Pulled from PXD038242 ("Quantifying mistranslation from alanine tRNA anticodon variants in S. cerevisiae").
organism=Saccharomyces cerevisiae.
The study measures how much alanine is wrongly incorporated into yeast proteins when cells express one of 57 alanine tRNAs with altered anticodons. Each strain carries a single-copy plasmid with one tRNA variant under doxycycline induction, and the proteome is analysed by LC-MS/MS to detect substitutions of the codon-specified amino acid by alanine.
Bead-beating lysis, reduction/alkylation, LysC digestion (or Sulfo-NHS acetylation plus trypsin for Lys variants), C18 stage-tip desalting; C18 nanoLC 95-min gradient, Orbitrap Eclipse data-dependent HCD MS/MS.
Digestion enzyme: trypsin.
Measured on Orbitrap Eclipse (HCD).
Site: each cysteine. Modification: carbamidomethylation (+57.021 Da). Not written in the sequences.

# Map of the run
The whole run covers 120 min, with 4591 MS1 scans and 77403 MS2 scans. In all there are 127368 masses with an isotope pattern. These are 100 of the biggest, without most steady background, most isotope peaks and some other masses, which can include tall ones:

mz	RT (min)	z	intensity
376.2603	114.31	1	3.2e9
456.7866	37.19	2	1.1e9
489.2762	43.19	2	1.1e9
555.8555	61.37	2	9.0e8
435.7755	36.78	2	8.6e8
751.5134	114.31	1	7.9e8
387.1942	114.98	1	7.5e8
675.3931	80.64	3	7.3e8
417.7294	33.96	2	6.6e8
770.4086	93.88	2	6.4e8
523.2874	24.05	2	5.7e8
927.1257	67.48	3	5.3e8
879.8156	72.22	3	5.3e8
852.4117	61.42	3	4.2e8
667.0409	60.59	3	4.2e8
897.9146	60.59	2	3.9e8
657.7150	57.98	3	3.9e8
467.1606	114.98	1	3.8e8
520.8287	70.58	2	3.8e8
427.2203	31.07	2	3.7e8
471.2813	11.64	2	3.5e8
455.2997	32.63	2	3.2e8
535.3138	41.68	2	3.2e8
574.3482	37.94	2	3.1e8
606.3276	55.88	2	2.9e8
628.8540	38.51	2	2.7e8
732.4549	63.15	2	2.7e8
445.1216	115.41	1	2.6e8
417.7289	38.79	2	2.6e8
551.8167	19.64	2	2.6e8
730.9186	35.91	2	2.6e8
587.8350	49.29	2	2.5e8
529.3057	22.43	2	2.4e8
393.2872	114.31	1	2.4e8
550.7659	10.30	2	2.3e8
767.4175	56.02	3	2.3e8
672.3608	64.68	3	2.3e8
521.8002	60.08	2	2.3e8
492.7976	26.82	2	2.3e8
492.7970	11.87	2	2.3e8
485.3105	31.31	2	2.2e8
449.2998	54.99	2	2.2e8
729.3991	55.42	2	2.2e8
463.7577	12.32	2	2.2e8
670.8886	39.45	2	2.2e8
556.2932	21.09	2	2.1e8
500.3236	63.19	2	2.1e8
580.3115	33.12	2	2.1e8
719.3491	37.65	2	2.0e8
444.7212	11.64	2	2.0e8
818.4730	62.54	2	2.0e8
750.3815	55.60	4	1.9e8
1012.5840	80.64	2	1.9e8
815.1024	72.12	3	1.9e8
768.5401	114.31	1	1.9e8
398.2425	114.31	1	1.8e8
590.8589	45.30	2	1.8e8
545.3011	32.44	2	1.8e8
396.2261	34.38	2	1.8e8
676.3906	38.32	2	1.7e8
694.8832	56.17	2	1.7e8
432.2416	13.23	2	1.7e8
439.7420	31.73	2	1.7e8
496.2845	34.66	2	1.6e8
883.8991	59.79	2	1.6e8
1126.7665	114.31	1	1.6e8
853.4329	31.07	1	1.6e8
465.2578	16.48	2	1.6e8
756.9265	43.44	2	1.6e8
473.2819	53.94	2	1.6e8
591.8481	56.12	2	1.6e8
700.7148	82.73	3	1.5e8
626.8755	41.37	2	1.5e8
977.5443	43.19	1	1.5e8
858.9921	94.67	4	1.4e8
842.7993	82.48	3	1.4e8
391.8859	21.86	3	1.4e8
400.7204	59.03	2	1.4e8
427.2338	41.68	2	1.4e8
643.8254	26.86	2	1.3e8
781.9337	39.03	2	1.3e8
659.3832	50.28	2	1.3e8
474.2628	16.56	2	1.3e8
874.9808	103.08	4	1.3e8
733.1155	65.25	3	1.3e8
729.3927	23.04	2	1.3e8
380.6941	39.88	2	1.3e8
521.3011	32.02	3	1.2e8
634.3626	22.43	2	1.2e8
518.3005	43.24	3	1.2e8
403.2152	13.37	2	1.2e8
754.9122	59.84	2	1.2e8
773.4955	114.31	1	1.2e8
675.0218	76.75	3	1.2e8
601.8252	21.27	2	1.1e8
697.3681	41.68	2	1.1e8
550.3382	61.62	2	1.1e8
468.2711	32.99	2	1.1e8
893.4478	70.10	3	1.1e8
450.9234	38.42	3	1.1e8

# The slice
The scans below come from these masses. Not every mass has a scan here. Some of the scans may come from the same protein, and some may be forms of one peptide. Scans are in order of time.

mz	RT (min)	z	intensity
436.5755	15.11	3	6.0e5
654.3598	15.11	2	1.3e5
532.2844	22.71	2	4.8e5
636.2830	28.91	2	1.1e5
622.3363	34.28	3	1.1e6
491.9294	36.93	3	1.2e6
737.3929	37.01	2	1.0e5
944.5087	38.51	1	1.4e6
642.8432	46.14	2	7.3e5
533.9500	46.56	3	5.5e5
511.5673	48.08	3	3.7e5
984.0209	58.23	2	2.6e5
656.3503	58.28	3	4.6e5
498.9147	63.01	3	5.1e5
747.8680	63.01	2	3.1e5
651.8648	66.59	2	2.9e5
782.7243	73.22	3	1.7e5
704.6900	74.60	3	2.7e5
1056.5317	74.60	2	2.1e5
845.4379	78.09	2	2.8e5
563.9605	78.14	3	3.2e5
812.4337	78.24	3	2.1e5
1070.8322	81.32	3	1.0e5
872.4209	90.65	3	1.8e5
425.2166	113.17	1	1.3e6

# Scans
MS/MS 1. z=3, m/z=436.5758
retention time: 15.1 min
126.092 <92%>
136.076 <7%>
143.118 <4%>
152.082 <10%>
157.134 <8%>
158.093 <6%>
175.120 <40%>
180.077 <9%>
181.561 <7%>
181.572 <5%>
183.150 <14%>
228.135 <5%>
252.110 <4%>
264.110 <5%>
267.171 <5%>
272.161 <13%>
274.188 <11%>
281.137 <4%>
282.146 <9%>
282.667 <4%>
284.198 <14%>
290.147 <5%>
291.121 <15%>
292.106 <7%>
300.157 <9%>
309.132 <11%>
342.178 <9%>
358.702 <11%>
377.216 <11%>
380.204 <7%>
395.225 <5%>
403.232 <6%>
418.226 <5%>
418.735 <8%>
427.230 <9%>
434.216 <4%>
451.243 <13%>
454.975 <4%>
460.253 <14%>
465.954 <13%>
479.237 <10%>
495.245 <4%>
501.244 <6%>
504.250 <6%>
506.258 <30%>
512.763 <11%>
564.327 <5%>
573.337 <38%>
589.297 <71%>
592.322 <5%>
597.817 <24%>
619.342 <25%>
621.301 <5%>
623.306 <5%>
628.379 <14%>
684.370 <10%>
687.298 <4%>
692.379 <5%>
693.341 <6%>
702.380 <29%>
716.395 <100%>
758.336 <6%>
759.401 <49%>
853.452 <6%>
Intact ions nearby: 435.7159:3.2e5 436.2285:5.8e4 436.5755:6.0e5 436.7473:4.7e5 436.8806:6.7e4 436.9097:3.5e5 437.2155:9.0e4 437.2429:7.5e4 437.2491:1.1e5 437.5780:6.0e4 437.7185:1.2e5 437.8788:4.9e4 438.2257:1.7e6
Fragment assignments: 126.092 is imm. K(ac)-NH3 | 143.118 is imm. K(ac) | 158.093 is y1-NH3+ | 175.120 is y1+ | 228.135 is b4++ | 252.110 is internal-NH | 267.171 is b2-NH3+ | 284.198 is b2+ | 309.132 is internal-GNH | 342.178 is y9+++ | 358.702 is y6++ | 377.216 is y3+ | 418.226 is y7-H2O++ | 427.230 is y7++ | 479.237 is internal-K(ac)GNH | 504.250 is y9-NH3++ | 506.258 is y4+ | 512.763 is y9++ | 564.327 is a5+ | 592.322 is b5+ | 597.817 is y10++ | 619.342 is y5+ | 716.395 is y6+ | 853.452 is y7+
Top candidate: LK(ac)GNHPIETTR (99%)

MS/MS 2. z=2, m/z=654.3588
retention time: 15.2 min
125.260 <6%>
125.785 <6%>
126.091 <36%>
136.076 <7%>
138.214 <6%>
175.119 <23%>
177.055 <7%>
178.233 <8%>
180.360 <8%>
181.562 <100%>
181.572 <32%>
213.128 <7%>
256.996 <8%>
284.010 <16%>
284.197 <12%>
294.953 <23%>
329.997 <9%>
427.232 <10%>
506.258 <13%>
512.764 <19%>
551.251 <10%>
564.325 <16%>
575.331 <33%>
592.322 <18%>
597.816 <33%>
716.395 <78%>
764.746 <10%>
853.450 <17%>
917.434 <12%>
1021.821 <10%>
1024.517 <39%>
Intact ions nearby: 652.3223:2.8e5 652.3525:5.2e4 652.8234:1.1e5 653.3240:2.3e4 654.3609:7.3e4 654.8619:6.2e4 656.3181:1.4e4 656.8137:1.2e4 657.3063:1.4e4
The same neutral mass as scan 1, at another charge and at about the same time. Recurring here: scan 1's b5+, y1+, y4+, y6+, y7+, y7++, y9++ and y10++.
Fragment assignments: 126.091 is imm. K(ac)-NH3 | 175.119 is y1+ | 284.197 is b2+ | 427.232 is y7++ | 506.258 is y4+ | 512.764 is y9++ | 564.325 is a5+ | 592.322 is b5+ | 597.816 is y10++ | 716.395 is y6+ | 853.450 is y7+ | 1024.517 is y9+
Top candidate: LK(ac)GNHPIETTR (99%)

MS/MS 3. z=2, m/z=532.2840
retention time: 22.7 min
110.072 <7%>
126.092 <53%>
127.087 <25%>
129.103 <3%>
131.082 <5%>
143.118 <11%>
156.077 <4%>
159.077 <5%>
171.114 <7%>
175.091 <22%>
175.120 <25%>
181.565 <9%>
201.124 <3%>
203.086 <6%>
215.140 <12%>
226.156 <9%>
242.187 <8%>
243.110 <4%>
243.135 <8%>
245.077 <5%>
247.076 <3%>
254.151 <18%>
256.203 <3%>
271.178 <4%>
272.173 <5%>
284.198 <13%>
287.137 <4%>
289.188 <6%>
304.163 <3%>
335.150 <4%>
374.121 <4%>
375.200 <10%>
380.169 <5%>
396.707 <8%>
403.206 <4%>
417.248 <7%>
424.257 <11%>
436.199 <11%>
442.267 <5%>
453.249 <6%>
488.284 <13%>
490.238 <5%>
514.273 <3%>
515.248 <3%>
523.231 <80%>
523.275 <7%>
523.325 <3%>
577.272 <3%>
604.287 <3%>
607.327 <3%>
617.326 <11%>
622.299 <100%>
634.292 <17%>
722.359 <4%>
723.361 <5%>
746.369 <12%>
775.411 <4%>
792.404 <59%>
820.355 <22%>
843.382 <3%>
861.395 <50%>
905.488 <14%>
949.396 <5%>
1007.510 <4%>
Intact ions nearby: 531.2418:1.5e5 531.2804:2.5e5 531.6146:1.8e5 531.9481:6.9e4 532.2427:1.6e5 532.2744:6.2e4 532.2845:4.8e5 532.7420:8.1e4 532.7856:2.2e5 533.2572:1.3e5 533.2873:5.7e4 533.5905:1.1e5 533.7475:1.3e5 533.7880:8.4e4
Fragment assignments: 126.092 is imm. K(ac)-NH3 | 131.082 is a2+ | 143.118 is imm. K(ac) | 159.077 is b2+ | 175.120 is y1+ | 215.140 is internal-TL | 254.151 is b3-H2O+ | 256.203 is internal-LK(ac)-CO | 284.198 is internal-LK(ac) | 335.150 is y2+ | 396.707 is y6++ | 424.257 is b4-H2O+ | 436.199 is y3+ | 442.267 is b4+ | 453.249 is y7++ | 523.231 is y4+ | 523.275 is parent-H2O++ | 523.325 is b5-H2O+ | 604.287 is y5-H2O+ | 622.299 is y5+ | 792.404 is y6+ | 905.488 is y7+
Top candidate: GTLK(ac)VSTCR (99%)

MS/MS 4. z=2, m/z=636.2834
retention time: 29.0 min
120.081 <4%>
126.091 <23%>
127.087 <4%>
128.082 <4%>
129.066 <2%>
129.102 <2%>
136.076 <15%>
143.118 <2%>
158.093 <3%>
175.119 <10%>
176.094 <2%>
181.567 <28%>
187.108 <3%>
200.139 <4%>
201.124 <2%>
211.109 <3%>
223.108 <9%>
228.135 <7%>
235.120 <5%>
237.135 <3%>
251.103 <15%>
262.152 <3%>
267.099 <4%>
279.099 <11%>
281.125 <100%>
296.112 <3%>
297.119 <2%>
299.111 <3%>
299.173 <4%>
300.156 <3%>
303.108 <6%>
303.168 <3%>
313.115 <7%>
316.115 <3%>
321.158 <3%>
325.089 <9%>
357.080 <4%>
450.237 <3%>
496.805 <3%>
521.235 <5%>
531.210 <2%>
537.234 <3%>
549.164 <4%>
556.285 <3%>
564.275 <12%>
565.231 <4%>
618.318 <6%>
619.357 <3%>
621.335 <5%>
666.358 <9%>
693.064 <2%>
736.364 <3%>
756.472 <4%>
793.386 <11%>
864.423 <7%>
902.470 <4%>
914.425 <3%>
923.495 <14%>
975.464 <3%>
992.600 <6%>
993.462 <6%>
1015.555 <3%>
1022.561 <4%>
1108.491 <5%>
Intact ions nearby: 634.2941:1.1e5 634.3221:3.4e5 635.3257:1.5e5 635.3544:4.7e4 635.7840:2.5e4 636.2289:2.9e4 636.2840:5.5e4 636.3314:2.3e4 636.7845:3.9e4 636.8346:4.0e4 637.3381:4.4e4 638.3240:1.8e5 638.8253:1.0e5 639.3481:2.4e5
Fragment assignments: 120.081 is imm. F | 126.091 is imm. K(ac)-NH3 | 136.076 is imm. Y | 143.118 is imm. K(ac) | 158.093 is y1-NH3+ | 175.119 is y1+ | 251.103 is a2+ | 279.099 is b2+ | 316.115 is internal-DEA | 621.335 is y4+ | 736.364 is y5+ | 793.386 is y6+ | 864.423 is y7+ | 975.464 is y8-H2O+ | 993.462 is y8+ | 1108.491 is y9+
Top candidate: YDEAGDEK(ac)FR (99%)

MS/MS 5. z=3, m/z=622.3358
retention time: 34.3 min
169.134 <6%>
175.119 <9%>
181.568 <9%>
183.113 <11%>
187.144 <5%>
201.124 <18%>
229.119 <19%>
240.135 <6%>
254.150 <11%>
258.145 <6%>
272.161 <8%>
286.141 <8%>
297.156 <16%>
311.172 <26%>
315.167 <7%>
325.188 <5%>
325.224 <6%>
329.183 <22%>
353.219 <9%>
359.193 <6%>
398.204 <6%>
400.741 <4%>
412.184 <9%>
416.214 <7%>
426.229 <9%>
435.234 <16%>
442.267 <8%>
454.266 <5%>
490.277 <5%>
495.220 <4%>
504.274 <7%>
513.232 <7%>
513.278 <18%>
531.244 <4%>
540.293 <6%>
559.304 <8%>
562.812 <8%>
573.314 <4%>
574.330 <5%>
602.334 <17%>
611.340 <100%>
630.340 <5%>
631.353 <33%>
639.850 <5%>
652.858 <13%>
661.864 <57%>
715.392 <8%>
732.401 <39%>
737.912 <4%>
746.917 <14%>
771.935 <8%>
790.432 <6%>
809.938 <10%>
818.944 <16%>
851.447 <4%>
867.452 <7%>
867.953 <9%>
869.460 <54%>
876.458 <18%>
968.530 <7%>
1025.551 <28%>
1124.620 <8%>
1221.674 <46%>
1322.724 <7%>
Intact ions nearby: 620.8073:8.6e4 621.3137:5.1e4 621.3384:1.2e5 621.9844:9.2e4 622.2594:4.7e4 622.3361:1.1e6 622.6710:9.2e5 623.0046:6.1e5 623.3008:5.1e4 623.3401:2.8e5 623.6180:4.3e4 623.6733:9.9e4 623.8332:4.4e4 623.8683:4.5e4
Fragment assignments: 175.119 is y1+ | 201.124 is a2+ | 229.119 is b2+ | 254.150 is internal-PVG | 258.145 is a3+ | 272.161 is internal-K(ac)T | 286.141 is b3+ | 297.156 is internal-GSK(ac)-H2O | 315.167 is internal-GSK(ac) | 329.183 is internal-GSAL | 353.219 is internal-PVGV | 359.193 is internal-SK(ac)T | 416.214 is internal-GSK(ac)T | 426.229 is y8-H2O++ | 435.234 is y8++ | 490.277 is internal-PVGVH | 504.274 is y10-H2O++ | 513.278 is y10++ | 562.812 is y11++ | 574.330 is y5+ | 602.334 is y12-H2O++ | 611.340 is y12++ | 631.353 is y6+ | 652.858 is y13-H2O++ | 661.864 is y13++ | 732.401 is y7+ | 737.912 is y14-H2O++ | 746.917 is y14++ | 790.432 is y15++ | 809.938 is y16-H2O++ | 818.944 is y16++ | 851.447 is y8-H2O+ | 867.452 is y17-H2O++ | 867.953 is y17-H2O++ iso1 | 869.460 is y8+ | 876.458 is y17++ | 968.530 is y9+ | 1025.551 is y10+ | 1124.620 is y11+ | 1221.674 is y12+ | 1322.724 is y13+
Top candidate: LDGSK(ac)TPVGVHTGSALQR (99%)

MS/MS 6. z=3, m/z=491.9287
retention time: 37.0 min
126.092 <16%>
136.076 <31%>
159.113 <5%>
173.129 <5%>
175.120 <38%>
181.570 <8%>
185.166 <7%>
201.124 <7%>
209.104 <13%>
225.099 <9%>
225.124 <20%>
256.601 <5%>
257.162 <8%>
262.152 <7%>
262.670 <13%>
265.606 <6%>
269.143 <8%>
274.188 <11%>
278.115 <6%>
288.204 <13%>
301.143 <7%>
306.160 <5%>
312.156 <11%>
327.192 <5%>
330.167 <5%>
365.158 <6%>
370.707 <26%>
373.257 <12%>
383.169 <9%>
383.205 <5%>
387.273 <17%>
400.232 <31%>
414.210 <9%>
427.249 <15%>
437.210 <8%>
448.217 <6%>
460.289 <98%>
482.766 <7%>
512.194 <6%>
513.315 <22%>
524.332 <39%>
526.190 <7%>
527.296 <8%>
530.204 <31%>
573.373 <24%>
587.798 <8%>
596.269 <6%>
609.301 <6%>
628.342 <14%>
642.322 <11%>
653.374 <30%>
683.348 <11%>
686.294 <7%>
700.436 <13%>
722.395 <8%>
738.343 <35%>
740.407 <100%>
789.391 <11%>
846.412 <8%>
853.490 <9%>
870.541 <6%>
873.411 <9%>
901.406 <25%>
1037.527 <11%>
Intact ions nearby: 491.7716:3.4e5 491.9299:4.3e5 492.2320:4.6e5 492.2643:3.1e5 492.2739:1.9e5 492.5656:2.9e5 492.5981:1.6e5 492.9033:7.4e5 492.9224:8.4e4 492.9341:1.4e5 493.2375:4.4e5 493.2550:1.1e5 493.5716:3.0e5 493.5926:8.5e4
Fragment assignments: 136.076 is imm. Y | 175.120 is y1+ | 185.166 is a2+ | 257.162 is y2-NH3+ | 274.188 is y2+ | 373.257 is y3+ | 460.289 is y4+ | 573.373 is y5+ | 587.798 is y10++ | 609.301 is b6+ | 738.343 is b7+ | 873.411 is a8+ | 901.406 is b8+ | 1037.527 is y9+
Top candidate: IVSHGDEYISVVR (99%)

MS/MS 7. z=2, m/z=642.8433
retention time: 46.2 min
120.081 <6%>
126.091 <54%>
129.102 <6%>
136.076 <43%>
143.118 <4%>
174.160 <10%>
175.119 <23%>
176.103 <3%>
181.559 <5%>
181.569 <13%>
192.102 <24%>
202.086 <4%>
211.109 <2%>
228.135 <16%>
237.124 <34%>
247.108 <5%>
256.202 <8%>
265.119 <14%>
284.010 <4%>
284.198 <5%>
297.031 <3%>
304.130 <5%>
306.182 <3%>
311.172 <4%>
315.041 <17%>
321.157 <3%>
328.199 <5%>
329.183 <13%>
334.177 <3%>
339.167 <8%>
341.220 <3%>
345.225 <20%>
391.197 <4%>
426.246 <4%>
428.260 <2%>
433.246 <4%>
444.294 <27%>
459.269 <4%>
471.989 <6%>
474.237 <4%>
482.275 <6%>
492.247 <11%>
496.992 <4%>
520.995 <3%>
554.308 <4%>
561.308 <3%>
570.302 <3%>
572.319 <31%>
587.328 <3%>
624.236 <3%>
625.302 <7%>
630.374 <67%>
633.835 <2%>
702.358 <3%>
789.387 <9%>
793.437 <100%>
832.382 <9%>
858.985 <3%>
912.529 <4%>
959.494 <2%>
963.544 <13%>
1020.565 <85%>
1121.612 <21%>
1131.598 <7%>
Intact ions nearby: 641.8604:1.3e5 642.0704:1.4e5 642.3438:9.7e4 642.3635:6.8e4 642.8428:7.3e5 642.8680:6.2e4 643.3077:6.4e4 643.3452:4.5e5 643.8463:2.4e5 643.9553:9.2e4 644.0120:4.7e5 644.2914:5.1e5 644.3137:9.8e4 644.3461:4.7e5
Fragment assignments: 126.091 is imm. K(ac)-NH3 | 136.076 is imm. Y | 143.118 is imm. K(ac) | 175.119 is y1+ | 228.135 is internal-GK(ac) | 237.124 is a2+ | 247.108 is b2-H2O+ | 265.119 is b2+ | 304.130 is b3-H2O+ | 306.182 is internal-K(ac)Y-CO | 311.172 is internal-TGK(ac)-H2O | 328.199 is y2-NH3+ | 329.183 is internal-TGK(ac) | 334.177 is internal-K(ac)Y | 345.225 is y2+ | 391.197 is internal-GK(ac)Y | 444.294 is y3+ | 474.237 is b4-H2O+ | 482.275 is y6++ | 492.247 is b4+ | 561.308 is y8++ | 630.374 is y4+ | 633.835 is parent-H2O++ | 793.437 is y5+ | 963.544 is y6+ | 1020.565 is y7+ | 1121.612 is y8+
Top candidate: YTGK(ac)YWVK(ac)R (90%)

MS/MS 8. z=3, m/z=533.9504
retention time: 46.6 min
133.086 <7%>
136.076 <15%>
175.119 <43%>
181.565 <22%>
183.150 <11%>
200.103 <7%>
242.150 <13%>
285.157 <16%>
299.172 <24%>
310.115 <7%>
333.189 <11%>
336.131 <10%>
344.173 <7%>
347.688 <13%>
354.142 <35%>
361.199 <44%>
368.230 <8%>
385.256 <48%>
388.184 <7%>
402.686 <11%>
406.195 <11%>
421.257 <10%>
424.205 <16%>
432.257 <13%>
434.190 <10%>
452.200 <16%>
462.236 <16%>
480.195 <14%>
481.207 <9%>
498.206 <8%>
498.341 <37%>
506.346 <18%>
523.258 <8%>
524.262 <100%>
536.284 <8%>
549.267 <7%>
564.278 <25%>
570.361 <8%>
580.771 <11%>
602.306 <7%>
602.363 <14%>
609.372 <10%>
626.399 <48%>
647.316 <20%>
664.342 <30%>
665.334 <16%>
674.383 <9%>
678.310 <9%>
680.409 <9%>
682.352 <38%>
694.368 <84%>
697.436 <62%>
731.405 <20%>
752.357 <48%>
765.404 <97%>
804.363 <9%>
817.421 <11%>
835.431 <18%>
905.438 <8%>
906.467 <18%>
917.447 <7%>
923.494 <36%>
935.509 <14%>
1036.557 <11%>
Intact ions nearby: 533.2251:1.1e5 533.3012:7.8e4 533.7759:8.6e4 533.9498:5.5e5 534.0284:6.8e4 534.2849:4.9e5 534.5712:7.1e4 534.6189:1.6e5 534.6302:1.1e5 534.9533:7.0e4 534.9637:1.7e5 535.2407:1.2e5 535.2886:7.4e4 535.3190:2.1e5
Fragment assignments: 136.076 is imm. Y | 175.119 is y1+ | 242.150 is internal-K(ac)A | 336.131 is b3-H2O+ | 344.173 is y2-NH3+ | 347.688 is y4++ | 354.142 is b3+ | 361.199 is y2+ | 524.262 is y3+ | 536.284 is a5+ | 564.278 is b5+ | 647.316 is b6-H2O+ | 694.368 is y4+ | 765.404 is y5+ | 817.421 is b7-H2O+ | 835.431 is b7+ | 906.467 is b8+ | 935.509 is y6+ | 1036.557 is y7+
Top candidate: DTHPITK(ac)AK(ac)YWR (90%)

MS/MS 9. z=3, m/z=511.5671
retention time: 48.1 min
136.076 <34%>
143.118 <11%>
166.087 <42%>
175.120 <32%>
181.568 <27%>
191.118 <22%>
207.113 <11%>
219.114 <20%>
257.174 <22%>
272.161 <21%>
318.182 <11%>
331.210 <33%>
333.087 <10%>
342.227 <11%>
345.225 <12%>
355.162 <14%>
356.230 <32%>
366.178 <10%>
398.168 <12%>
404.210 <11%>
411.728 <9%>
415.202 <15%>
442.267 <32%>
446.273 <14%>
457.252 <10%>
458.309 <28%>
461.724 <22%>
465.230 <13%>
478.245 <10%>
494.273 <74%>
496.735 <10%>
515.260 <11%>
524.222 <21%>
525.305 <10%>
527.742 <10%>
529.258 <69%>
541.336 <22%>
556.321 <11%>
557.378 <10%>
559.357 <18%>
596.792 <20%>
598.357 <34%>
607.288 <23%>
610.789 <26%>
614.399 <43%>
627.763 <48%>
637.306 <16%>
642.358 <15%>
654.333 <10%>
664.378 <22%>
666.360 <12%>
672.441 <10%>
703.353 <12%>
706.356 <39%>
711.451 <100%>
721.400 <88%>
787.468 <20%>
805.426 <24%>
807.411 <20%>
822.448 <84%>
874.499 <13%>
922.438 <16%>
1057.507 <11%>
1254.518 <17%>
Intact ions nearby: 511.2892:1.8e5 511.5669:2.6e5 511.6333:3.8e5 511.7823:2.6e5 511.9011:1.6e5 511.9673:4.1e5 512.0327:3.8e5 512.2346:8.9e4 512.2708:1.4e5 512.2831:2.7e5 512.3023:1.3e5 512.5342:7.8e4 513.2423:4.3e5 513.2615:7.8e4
Fragment assignments: 143.118 is imm. K(ac) | 166.087 is y1+ | 404.210 is b6++ | 461.724 is b7++ | 524.222 is b4+ | 627.763 is b10++ | 637.306 is b5+ | 807.411 is b6+ | 922.438 is b7+ | 1254.518 is b10+
Top candidate: RDHDLK(ac)DCGDIF (90%)

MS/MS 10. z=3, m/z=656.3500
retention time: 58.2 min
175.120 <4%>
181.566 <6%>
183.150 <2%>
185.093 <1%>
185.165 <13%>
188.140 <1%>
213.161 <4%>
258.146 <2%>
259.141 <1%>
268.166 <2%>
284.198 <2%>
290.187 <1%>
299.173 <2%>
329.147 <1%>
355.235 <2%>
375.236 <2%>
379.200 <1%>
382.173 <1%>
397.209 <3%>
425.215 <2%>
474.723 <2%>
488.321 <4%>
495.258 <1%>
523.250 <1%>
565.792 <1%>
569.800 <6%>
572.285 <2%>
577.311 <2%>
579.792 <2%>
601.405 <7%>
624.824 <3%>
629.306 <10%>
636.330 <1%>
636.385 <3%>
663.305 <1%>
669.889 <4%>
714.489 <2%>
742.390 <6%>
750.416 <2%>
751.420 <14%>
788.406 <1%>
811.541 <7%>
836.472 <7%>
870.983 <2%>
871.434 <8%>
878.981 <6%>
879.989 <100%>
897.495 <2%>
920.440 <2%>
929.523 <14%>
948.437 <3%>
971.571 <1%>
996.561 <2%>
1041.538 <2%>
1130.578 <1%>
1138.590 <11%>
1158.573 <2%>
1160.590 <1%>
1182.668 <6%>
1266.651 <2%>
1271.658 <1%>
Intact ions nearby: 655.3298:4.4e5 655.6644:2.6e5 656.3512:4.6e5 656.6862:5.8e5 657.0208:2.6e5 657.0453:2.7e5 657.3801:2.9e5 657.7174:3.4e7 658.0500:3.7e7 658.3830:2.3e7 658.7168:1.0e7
Fragment assignments: 175.120 is y1+ | 329.147 is b4-H2O+ | 425.215 is y3+ | 569.800 is y9++ | 572.285 is y4+ | 624.824 is y10-H2O++ | 629.306 is y5+ | 742.390 is y6+ | 871.434 is y7+ | 1041.538 is y8+ | 1138.590 is y9+ | 1266.651 is y10+
Top candidate: GSTTALK(ac)QPK(ac)EIGFYSR (80%)

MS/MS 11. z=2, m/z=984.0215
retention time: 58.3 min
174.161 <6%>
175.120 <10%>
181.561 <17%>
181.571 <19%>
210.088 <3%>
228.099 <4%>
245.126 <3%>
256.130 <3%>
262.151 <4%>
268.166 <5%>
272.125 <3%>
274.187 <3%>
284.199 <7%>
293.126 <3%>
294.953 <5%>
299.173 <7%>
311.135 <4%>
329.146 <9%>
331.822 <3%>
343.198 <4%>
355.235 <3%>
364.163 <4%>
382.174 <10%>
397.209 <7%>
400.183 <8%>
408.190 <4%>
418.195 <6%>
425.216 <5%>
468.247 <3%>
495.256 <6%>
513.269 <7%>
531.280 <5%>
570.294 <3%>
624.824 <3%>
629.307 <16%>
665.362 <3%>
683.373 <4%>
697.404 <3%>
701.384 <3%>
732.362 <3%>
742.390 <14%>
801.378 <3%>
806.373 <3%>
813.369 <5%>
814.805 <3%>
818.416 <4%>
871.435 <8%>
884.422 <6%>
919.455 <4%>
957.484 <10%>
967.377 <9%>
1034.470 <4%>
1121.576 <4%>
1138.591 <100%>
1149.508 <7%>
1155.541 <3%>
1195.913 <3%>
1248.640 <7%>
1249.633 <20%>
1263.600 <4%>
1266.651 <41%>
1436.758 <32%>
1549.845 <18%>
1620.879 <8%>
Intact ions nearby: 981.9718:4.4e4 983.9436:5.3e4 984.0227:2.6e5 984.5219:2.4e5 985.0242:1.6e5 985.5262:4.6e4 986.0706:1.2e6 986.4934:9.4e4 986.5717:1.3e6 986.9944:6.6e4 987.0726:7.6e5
Fragment assignments: 175.120 is y1+ | 228.099 is b3-H2O+ | 245.126 is y2-NH3+ | 262.151 is y2+ | 268.166 is internal-PK(ac) | 284.199 is internal-LK(ac) | 299.173 is internal-K(ac)Q | 329.146 is b4-H2O+ | 355.235 is internal-ALK(ac) | 397.209 is internal-PK(ac)E | 400.183 is b5-H2O+ | 408.190 is y3-NH3+ | 418.195 is b5+ | 425.216 is y3+ | 513.269 is b6-H2O+ | 531.280 is b6+ | 624.824 is y10-H2O++ | 629.307 is y5+ | 683.373 is b7-H2O+ | 701.384 is b7+ | 742.390 is y6+ | 871.435 is y7+ | 1121.576 is y9-NH3+ | 1138.591 is y9+ | 1248.640 is y10-H2O+ | 1249.633 is y10-NH3+ | 1266.651 is y10+ | 1436.758 is y11+ | 1549.845 is y12+ | 1620.879 is y13+
Top candidate: GSTTALK(ac)QPK(ac)EIGFYSR (90%)

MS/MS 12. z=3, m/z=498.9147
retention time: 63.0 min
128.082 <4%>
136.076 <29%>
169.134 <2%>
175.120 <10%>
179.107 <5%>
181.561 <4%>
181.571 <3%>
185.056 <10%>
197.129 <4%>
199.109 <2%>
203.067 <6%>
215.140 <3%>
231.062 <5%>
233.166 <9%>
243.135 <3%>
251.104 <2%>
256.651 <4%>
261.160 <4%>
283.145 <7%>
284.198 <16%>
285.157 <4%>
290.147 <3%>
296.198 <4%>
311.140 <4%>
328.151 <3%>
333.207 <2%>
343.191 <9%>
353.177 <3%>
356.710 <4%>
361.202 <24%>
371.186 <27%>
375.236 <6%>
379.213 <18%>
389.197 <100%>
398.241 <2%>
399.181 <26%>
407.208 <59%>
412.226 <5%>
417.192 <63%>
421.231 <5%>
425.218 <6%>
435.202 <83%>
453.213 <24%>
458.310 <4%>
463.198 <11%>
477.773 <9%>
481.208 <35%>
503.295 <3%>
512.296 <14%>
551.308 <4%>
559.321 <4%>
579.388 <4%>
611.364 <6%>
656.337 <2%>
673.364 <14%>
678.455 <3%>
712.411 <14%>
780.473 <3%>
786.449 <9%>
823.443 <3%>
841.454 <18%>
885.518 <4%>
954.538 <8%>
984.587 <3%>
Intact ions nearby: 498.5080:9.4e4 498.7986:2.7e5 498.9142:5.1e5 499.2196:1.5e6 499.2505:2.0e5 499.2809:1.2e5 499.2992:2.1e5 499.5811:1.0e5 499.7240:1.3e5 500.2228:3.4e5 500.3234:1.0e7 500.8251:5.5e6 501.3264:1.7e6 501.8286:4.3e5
Fragment assignments: 136.076 is imm. Y | 175.120 is y1+ | 203.067 is a2+ | 231.062 is b2+ | 256.651 is y4++ | 356.710 is y6++ | 375.236 is y3+ | 412.226 is y7-H2O++ | 421.231 is y7++ | 477.773 is y8++ | 512.296 is y4+ | 551.308 is y9++ | 611.364 is y5+ | 712.411 is y6+ | 823.443 is y7-H2O+ | 841.454 is y7+ | 954.538 is y8+
Top candidate: DDYFLETVHSLR (99%)

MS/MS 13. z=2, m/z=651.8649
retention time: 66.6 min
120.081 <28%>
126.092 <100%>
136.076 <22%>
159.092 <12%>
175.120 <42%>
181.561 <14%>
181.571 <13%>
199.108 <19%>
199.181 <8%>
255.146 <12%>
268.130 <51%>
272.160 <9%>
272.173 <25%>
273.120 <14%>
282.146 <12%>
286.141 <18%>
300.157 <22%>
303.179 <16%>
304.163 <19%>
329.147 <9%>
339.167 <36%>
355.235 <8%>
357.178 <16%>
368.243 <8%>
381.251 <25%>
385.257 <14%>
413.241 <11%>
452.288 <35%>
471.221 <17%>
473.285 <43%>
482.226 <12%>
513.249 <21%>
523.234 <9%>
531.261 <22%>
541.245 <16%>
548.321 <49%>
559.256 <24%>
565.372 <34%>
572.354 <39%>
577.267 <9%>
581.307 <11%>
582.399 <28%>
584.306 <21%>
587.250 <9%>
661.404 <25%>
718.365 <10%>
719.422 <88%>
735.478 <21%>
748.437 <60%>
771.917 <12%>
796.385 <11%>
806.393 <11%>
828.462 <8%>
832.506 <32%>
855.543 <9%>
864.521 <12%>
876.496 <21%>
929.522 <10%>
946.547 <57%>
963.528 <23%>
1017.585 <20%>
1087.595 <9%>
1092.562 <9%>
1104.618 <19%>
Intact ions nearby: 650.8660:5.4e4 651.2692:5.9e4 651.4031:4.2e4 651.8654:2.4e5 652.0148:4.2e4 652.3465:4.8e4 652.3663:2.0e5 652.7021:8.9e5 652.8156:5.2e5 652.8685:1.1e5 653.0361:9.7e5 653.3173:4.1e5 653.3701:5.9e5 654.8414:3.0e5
Fragment assignments: 120.081 is imm. F | 126.092 is imm. K(ac)-NH3 | 175.120 is y1+ | 199.108 is b2+ | 268.130 is b3-H2O+ | 273.120 is internal-SAN | 286.141 is b3+ | 303.179 is y2+ | 339.167 is b4-H2O+ | 357.178 is b4+ | 471.221 is b5+ | 473.285 is y3+ | 572.354 is y4+ | 584.306 is b6+ | 719.422 is y5+ | 832.506 is y6+ | 929.522 is y7-NH3+ | 946.547 is y7+ | 1017.585 is y8+ | 1087.595 is y9-NH3+ | 1104.618 is y9+
Top candidate: (ac)-GVSANLFVK(ac)QR (99%)

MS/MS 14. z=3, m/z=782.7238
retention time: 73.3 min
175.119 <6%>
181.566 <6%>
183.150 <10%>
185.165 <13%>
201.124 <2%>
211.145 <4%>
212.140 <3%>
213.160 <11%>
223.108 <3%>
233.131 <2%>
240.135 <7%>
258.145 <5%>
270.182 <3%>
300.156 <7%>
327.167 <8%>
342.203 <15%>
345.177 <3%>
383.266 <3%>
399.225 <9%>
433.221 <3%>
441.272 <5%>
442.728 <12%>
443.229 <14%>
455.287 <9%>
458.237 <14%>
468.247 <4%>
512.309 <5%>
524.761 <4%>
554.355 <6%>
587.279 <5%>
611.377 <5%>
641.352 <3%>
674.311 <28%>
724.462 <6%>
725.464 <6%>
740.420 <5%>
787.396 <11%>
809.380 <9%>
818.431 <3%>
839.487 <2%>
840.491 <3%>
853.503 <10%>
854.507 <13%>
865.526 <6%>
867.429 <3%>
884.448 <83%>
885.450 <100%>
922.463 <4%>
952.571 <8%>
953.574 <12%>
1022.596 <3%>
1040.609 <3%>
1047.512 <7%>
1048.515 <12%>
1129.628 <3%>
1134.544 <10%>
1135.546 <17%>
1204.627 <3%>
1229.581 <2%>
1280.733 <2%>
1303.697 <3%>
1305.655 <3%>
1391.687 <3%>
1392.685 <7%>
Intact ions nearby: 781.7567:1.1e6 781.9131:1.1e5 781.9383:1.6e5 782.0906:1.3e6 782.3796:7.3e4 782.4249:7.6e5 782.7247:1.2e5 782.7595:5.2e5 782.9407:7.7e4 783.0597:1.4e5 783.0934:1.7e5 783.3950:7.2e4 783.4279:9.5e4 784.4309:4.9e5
Fragment assignments: 175.119 is y1+ | 300.156 is b2+ | 443.229 is y4-NH3+ | 809.380 is y7+ | 818.431 is b6+ | 922.463 is y8+ | 1229.581 is y11+
Top candidate: K(ac)EEYLLK(ac)EGSYLGYEDGIR (40%)

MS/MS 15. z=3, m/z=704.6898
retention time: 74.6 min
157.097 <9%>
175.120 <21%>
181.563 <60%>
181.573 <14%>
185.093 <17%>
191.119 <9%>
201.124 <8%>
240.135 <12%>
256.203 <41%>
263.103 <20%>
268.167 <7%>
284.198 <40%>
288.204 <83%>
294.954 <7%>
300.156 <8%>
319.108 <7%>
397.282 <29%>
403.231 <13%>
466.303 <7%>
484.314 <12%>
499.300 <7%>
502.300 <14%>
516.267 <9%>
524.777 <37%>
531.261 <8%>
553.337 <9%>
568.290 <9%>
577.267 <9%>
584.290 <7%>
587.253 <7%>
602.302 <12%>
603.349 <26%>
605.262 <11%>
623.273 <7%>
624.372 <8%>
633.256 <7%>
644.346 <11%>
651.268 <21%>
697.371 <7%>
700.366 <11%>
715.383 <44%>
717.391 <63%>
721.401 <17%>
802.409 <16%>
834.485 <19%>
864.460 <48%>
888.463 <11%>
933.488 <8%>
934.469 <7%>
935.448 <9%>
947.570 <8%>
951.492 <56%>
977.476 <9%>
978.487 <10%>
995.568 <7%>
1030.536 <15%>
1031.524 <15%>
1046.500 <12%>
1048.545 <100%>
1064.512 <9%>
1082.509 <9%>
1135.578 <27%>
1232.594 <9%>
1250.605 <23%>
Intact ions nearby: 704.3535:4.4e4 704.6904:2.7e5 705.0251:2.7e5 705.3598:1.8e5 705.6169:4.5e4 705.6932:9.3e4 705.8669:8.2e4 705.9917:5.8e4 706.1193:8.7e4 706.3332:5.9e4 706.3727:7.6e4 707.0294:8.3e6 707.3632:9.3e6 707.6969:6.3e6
Fragment assignments: 157.097 is internal-SP-CO | 175.120 is y1+ | 185.093 is internal-SP | 201.124 is internal-IS | 256.203 is a2+ | 263.103 is internal-FD | 284.198 is b2+ | 288.204 is y2+ | 319.108 is internal-SCA | 397.282 is b3+ | 403.231 is y3+ | 466.303 is b4-H2O+ | 484.314 is b4+ | 502.300 is y4+ | 516.267 is y9-NH3++ | 524.777 is y9++ | 568.290 is y10++ | 603.349 is y5+ | 644.346 is b5+ | 697.371 is b6-H2O+ | 700.366 is y6-NH3+ | 715.383 is b6+ | 717.391 is y6+ | 864.460 is y7+ | 933.488 is y8-H2O+ | 934.469 is y8-NH3+ | 951.492 is y8+ | 977.476 is b8+ | 978.487 is b8+ iso1 | 1030.536 is y9-H2O+ | 1031.524 is y9-NH3+ | 1046.500 is b9-H2O+ | 1048.545 is y9+ | 1064.512 is b9+ | 1135.578 is y10+ | 1232.594 is y11-H2O+ | 1250.605 is y11+
Top candidate: K(ac)LISCAFDSPSFNTVDLR (75%) or (ac)-KLISCAFDSPSFNTVDLR (20%)
Localization is not certain.

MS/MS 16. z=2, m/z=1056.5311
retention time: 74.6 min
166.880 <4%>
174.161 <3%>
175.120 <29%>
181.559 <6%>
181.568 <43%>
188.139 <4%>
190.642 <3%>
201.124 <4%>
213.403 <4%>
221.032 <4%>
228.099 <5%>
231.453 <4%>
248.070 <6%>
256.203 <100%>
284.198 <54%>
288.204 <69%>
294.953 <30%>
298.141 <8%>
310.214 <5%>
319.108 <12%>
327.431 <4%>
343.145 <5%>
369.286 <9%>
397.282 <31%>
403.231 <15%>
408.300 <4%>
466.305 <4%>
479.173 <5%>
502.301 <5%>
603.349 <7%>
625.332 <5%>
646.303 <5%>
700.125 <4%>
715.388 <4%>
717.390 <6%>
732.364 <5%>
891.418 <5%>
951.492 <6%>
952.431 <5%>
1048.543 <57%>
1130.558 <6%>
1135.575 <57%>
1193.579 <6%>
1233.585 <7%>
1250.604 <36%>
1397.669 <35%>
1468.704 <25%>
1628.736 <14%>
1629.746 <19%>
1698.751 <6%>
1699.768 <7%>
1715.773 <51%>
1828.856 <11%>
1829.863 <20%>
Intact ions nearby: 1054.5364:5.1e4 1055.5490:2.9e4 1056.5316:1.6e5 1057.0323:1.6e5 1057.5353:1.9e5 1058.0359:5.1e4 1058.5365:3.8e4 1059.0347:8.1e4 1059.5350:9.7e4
Fragment assignments: 175.120 is y1+ | 201.124 is internal-IS | 248.070 is internal-SC | 256.203 is a2+ | 284.198 is b2+ | 288.204 is y2+ | 319.108 is internal-SCA | 369.286 is a3+ | 397.282 is b3+ | 403.231 is y3+ | 466.305 is b4-H2O+ | 502.301 is y4+ | 603.349 is y5+ | 715.388 is b6+ | 717.390 is y6+ | 951.492 is y8+ | 1048.543 is y9+ | 1135.575 is y10+ | 1233.585 is y11-NH3+ | 1250.604 is y11+ | 1397.669 is y12+ | 1468.704 is y13+ | 1628.736 is y14+ | 1629.746 is y14+ iso1 | 1698.751 is y15-NH3+ | 1699.768 is y15-NH3+ iso1 | 1715.773 is y15+ | 1828.856 is y16+ | 1829.863 is y16+ iso1
Top candidate: K(ac)LISCAFDSPSFNTVDLR (99%)

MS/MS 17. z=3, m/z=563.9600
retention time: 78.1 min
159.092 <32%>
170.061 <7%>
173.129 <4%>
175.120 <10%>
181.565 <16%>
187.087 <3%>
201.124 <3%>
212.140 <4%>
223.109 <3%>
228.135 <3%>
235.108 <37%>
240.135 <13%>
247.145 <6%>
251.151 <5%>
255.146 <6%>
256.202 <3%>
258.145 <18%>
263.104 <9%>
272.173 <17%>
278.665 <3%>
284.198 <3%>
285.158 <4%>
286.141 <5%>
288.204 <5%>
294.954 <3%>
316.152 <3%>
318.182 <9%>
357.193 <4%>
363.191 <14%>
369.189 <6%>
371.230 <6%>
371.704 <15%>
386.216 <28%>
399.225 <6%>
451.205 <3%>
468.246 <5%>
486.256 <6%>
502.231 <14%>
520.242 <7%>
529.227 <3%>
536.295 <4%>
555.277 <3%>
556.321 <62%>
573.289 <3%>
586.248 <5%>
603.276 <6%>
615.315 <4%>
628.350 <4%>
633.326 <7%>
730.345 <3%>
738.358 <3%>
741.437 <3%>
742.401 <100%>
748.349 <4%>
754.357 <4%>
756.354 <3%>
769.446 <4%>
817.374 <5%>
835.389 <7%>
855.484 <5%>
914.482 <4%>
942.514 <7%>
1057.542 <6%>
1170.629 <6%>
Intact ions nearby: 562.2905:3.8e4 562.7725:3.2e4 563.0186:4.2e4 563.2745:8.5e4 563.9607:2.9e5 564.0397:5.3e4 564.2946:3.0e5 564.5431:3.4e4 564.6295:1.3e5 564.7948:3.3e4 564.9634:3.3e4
Fragment assignments: 159.092 is imm. W | 173.129 is internal-SI-CO | 175.120 is y1+ | 201.124 is internal-SI | 235.108 is a2+ | 240.135 is internal-SK(ac)-H2O | 255.146 is y2-NH3+ | 256.202 is internal-K(ac)L-CO | 258.145 is internal-SK(ac) | 263.104 is b2+ | 272.173 is y2+ | 278.665 is y4++ | 284.198 is internal-K(ac)L | 285.158 is internal-K(ac)N | 316.152 is internal-LDS | 357.193 is internal-WK(ac) | 363.191 is y5-NH3++ | 369.189 is y3-NH3+ | 371.230 is internal-SK(ac)L | 371.704 is y5++ | 386.216 is y3+ | 399.225 is internal-K(ac)LD | 486.256 is internal-SK(ac)LD | 502.231 is b4-H2O+ | 520.242 is b4+ | 556.321 is y4+ | 615.315 is b5-H2O+ | 633.326 is b5+ | 730.345 is b6-H2O+ | 742.401 is y5+ | 748.349 is b6+ | 817.374 is b7-H2O+ | 835.389 is b7+ | 855.484 is y6+ | 942.514 is y7+ | 1057.542 is y8+ | 1170.629 is y9+
Top candidate: DFSK(ac)LDSIWK(ac)NPR (90%)

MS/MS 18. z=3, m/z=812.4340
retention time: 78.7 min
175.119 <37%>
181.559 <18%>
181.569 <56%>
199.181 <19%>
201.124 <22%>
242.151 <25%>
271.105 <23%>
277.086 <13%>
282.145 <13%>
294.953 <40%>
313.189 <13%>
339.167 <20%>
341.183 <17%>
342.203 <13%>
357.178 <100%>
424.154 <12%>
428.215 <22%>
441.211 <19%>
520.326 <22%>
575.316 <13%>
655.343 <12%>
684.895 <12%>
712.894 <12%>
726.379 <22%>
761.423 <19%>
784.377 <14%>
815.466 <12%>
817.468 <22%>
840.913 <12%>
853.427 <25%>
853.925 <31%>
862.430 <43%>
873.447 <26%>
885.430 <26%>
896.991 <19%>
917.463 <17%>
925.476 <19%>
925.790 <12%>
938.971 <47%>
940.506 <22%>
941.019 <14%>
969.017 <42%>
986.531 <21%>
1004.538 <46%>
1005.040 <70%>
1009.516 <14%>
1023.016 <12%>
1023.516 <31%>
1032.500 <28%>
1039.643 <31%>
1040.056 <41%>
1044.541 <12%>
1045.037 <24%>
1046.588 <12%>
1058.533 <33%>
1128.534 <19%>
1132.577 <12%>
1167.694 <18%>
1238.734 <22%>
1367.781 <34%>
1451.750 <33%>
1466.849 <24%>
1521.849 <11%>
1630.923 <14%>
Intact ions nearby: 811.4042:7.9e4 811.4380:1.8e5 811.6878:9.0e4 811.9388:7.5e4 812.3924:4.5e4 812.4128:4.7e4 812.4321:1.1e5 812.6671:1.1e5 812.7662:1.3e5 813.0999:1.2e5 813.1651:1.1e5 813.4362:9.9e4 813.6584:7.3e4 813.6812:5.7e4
Fragment assignments: no ion series assigned
Top candidate: unidentified

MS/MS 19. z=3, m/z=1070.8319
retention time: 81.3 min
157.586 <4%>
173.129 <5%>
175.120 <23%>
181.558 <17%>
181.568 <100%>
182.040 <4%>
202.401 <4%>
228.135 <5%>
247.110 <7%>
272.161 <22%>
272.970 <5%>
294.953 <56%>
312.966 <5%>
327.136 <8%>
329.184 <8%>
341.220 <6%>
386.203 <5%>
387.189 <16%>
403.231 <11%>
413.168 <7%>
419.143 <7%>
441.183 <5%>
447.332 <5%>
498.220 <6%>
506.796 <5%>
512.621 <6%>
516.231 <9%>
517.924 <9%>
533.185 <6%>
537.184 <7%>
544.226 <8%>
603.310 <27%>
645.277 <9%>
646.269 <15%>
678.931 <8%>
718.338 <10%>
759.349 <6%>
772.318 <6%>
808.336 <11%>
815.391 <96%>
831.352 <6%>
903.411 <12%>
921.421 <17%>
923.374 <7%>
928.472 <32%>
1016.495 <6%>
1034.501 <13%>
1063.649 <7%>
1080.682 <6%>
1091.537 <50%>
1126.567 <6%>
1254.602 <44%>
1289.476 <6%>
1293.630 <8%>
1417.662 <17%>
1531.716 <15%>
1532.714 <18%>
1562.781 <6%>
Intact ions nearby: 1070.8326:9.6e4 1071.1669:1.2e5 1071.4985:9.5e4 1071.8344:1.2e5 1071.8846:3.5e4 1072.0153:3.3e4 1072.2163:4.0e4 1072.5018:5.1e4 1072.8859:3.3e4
Fragment assignments: 175.120 is y1+ | 228.135 is internal-NL | 272.161 is b2+ | 327.136 is internal-YY | 329.184 is internal-TNL | 386.203 is y3-NH3+ | 387.189 is b3+ | 403.231 is y3+ | 413.168 is internal-PDAE | 419.143 is internal-SDDT | 498.220 is b4-H2O+ | 516.231 is b4+ | 537.184 is internal-DEEY | 544.226 is internal-K(ac)DEE | 603.310 is y5+ | 645.277 is b5+ | 718.338 is y6+ | 808.336 is b6+ | 815.391 is y7+ | 903.411 is b7-H2O+ | 921.421 is b7+ | 928.472 is y8+ | 1016.495 is b8-H2O+ | 1034.501 is b8+ | 1091.537 is y9+ | 1254.602 is y10+ | 1417.662 is y11+ | 1531.716 is y12+ | 1532.714 is y12+ iso1
Top candidate: TK(ac)DEEYLISDDTNLNYYYLPDAELDR (98%)

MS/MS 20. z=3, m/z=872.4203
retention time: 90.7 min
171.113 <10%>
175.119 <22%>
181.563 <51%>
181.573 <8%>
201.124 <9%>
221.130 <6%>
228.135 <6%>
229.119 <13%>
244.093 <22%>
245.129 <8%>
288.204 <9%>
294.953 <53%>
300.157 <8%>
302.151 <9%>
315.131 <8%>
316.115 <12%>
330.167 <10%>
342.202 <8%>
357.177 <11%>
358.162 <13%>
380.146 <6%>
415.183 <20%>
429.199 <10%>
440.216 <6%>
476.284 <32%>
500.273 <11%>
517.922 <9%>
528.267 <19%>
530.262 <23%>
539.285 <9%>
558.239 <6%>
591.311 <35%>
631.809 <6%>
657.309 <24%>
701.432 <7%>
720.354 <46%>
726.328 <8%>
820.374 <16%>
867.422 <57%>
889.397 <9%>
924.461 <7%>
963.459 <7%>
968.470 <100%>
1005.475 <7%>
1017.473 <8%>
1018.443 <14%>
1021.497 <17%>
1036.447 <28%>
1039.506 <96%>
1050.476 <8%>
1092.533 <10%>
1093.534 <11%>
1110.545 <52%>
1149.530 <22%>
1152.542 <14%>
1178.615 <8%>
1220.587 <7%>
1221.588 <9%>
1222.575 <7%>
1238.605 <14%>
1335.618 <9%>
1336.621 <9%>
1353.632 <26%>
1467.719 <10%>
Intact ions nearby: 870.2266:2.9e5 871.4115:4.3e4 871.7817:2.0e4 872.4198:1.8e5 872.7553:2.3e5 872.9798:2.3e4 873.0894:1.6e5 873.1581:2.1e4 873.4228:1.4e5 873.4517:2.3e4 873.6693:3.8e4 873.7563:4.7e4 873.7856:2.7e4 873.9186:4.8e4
Fragment assignments: 171.113 is b2+ | 175.119 is y1+ | 201.124 is internal-DL-CO | 229.119 is internal-DL | 244.093 is internal-DQ | 288.204 is y2+ | 300.157 is b3+ | 315.131 is internal-DQA | 316.115 is internal-AED | 330.167 is internal-SEL | 342.202 is internal-LLD | 357.177 is internal-LDQ | 358.162 is internal-EDL | 380.146 is internal-EYS | 415.183 is b4+ | 429.199 is internal-AEDL | 476.284 is y4+ | 500.273 is a5+ | 528.267 is b5+ | 591.311 is y5+ | 657.309 is b6+ | 720.354 is y6+ | 820.374 is b7+ | 867.422 is y7+ | 889.397 is b8-H2O+ | 968.470 is y8+ | 1018.443 is b9-H2O+ | 1021.497 is y9-H2O+ | 1036.447 is b9+ | 1039.506 is y9+ | 1092.533 is y10-H2O+ | 1093.534 is y10-H2O+ iso1 | 1110.545 is y10+ | 1149.530 is b10+ | 1220.587 is y11-H2O+ | 1221.588 is y11-H2O+ iso1 | 1238.605 is y11+ | 1335.618 is y12-H2O+ | 1336.621 is y12-H2O+ iso1 | 1353.632 is y12+
Top candidate: VAEDLEYSELLDQAATFEDSTLR (99%)

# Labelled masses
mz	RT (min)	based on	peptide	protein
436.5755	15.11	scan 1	LK(ac)GNHPIETTR	OSH2
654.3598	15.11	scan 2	LK(ac)GNHPIETTR	OSH2
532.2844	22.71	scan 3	GTLK(ac)VSTCR	OSH2
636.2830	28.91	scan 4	YDEAGDEK(ac)FR	OSH2
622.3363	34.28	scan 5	LDGSK(ac)TPVGVHTGSALQR	OSH2
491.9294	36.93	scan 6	IVSHGDEYISVVR	RAI1
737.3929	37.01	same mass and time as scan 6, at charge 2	IVSHGDEYISVVR	RAI1
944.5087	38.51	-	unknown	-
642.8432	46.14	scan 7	YTGK(ac)YWVK(ac)R	OSH2
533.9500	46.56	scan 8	DTHPITK(ac)AK(ac)YWR	OSH2
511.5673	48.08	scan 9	RDHDLK(ac)DCGDIF	OSH2
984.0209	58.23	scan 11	GSTTALK(ac)QPK(ac)EIGFYSR	RAI1
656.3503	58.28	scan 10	GSTTALK(ac)QPK(ac)EIGFYSR (uncertain)	RAI1, if the peptide is right
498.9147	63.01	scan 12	DDYFLETVHSLR	OSH2
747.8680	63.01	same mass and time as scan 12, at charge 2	DDYFLETVHSLR	OSH2
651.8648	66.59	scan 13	(ac)-GVSANLFVK(ac)QR	RAI1
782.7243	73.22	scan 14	K(ac)EEYLLK(ac)EGSYLGYEDGIR (only a guess)	OSH2, if the peptide is right
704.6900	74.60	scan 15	K(ac)LISCAFDSPSFNTVDLR (site uncertain)	RAI1
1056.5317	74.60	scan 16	K(ac)LISCAFDSPSFNTVDLR	RAI1
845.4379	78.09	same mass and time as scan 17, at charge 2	DFSK(ac)LDSIWK(ac)NPR	OSH2
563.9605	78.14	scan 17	DFSK(ac)LDSIWK(ac)NPR	OSH2
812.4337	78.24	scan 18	unknown	-
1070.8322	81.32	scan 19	TK(ac)DEEYLISDDTNLNYYYLPDAELDR	RAI1
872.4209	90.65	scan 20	VAEDLEYSELLDQAATFEDSTLR	OSH2
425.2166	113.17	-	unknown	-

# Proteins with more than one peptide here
- Scans 1, 2, 3, 4, 5, 7, 8, 9, 12, 17 and 20: 10 peptides of Oxysterol-binding protein homolog 2 (OSH2, Q12451). These scans cover residues 162-173, 180-192, 333-341, 366-376, 483-500, 929-951, 1215-1224 and 1251-1283 of its 1283 residues. Scan 14 may belong here too.
- Scans 6, 11, 13, 15, 16 and 19: 5 peptides of Decapping nuclease RAI1 (RAI1, P53063). These scans cover residues 2-55, 110-127 and 196-208 of its 387 residues. Scan 10 may belong here too.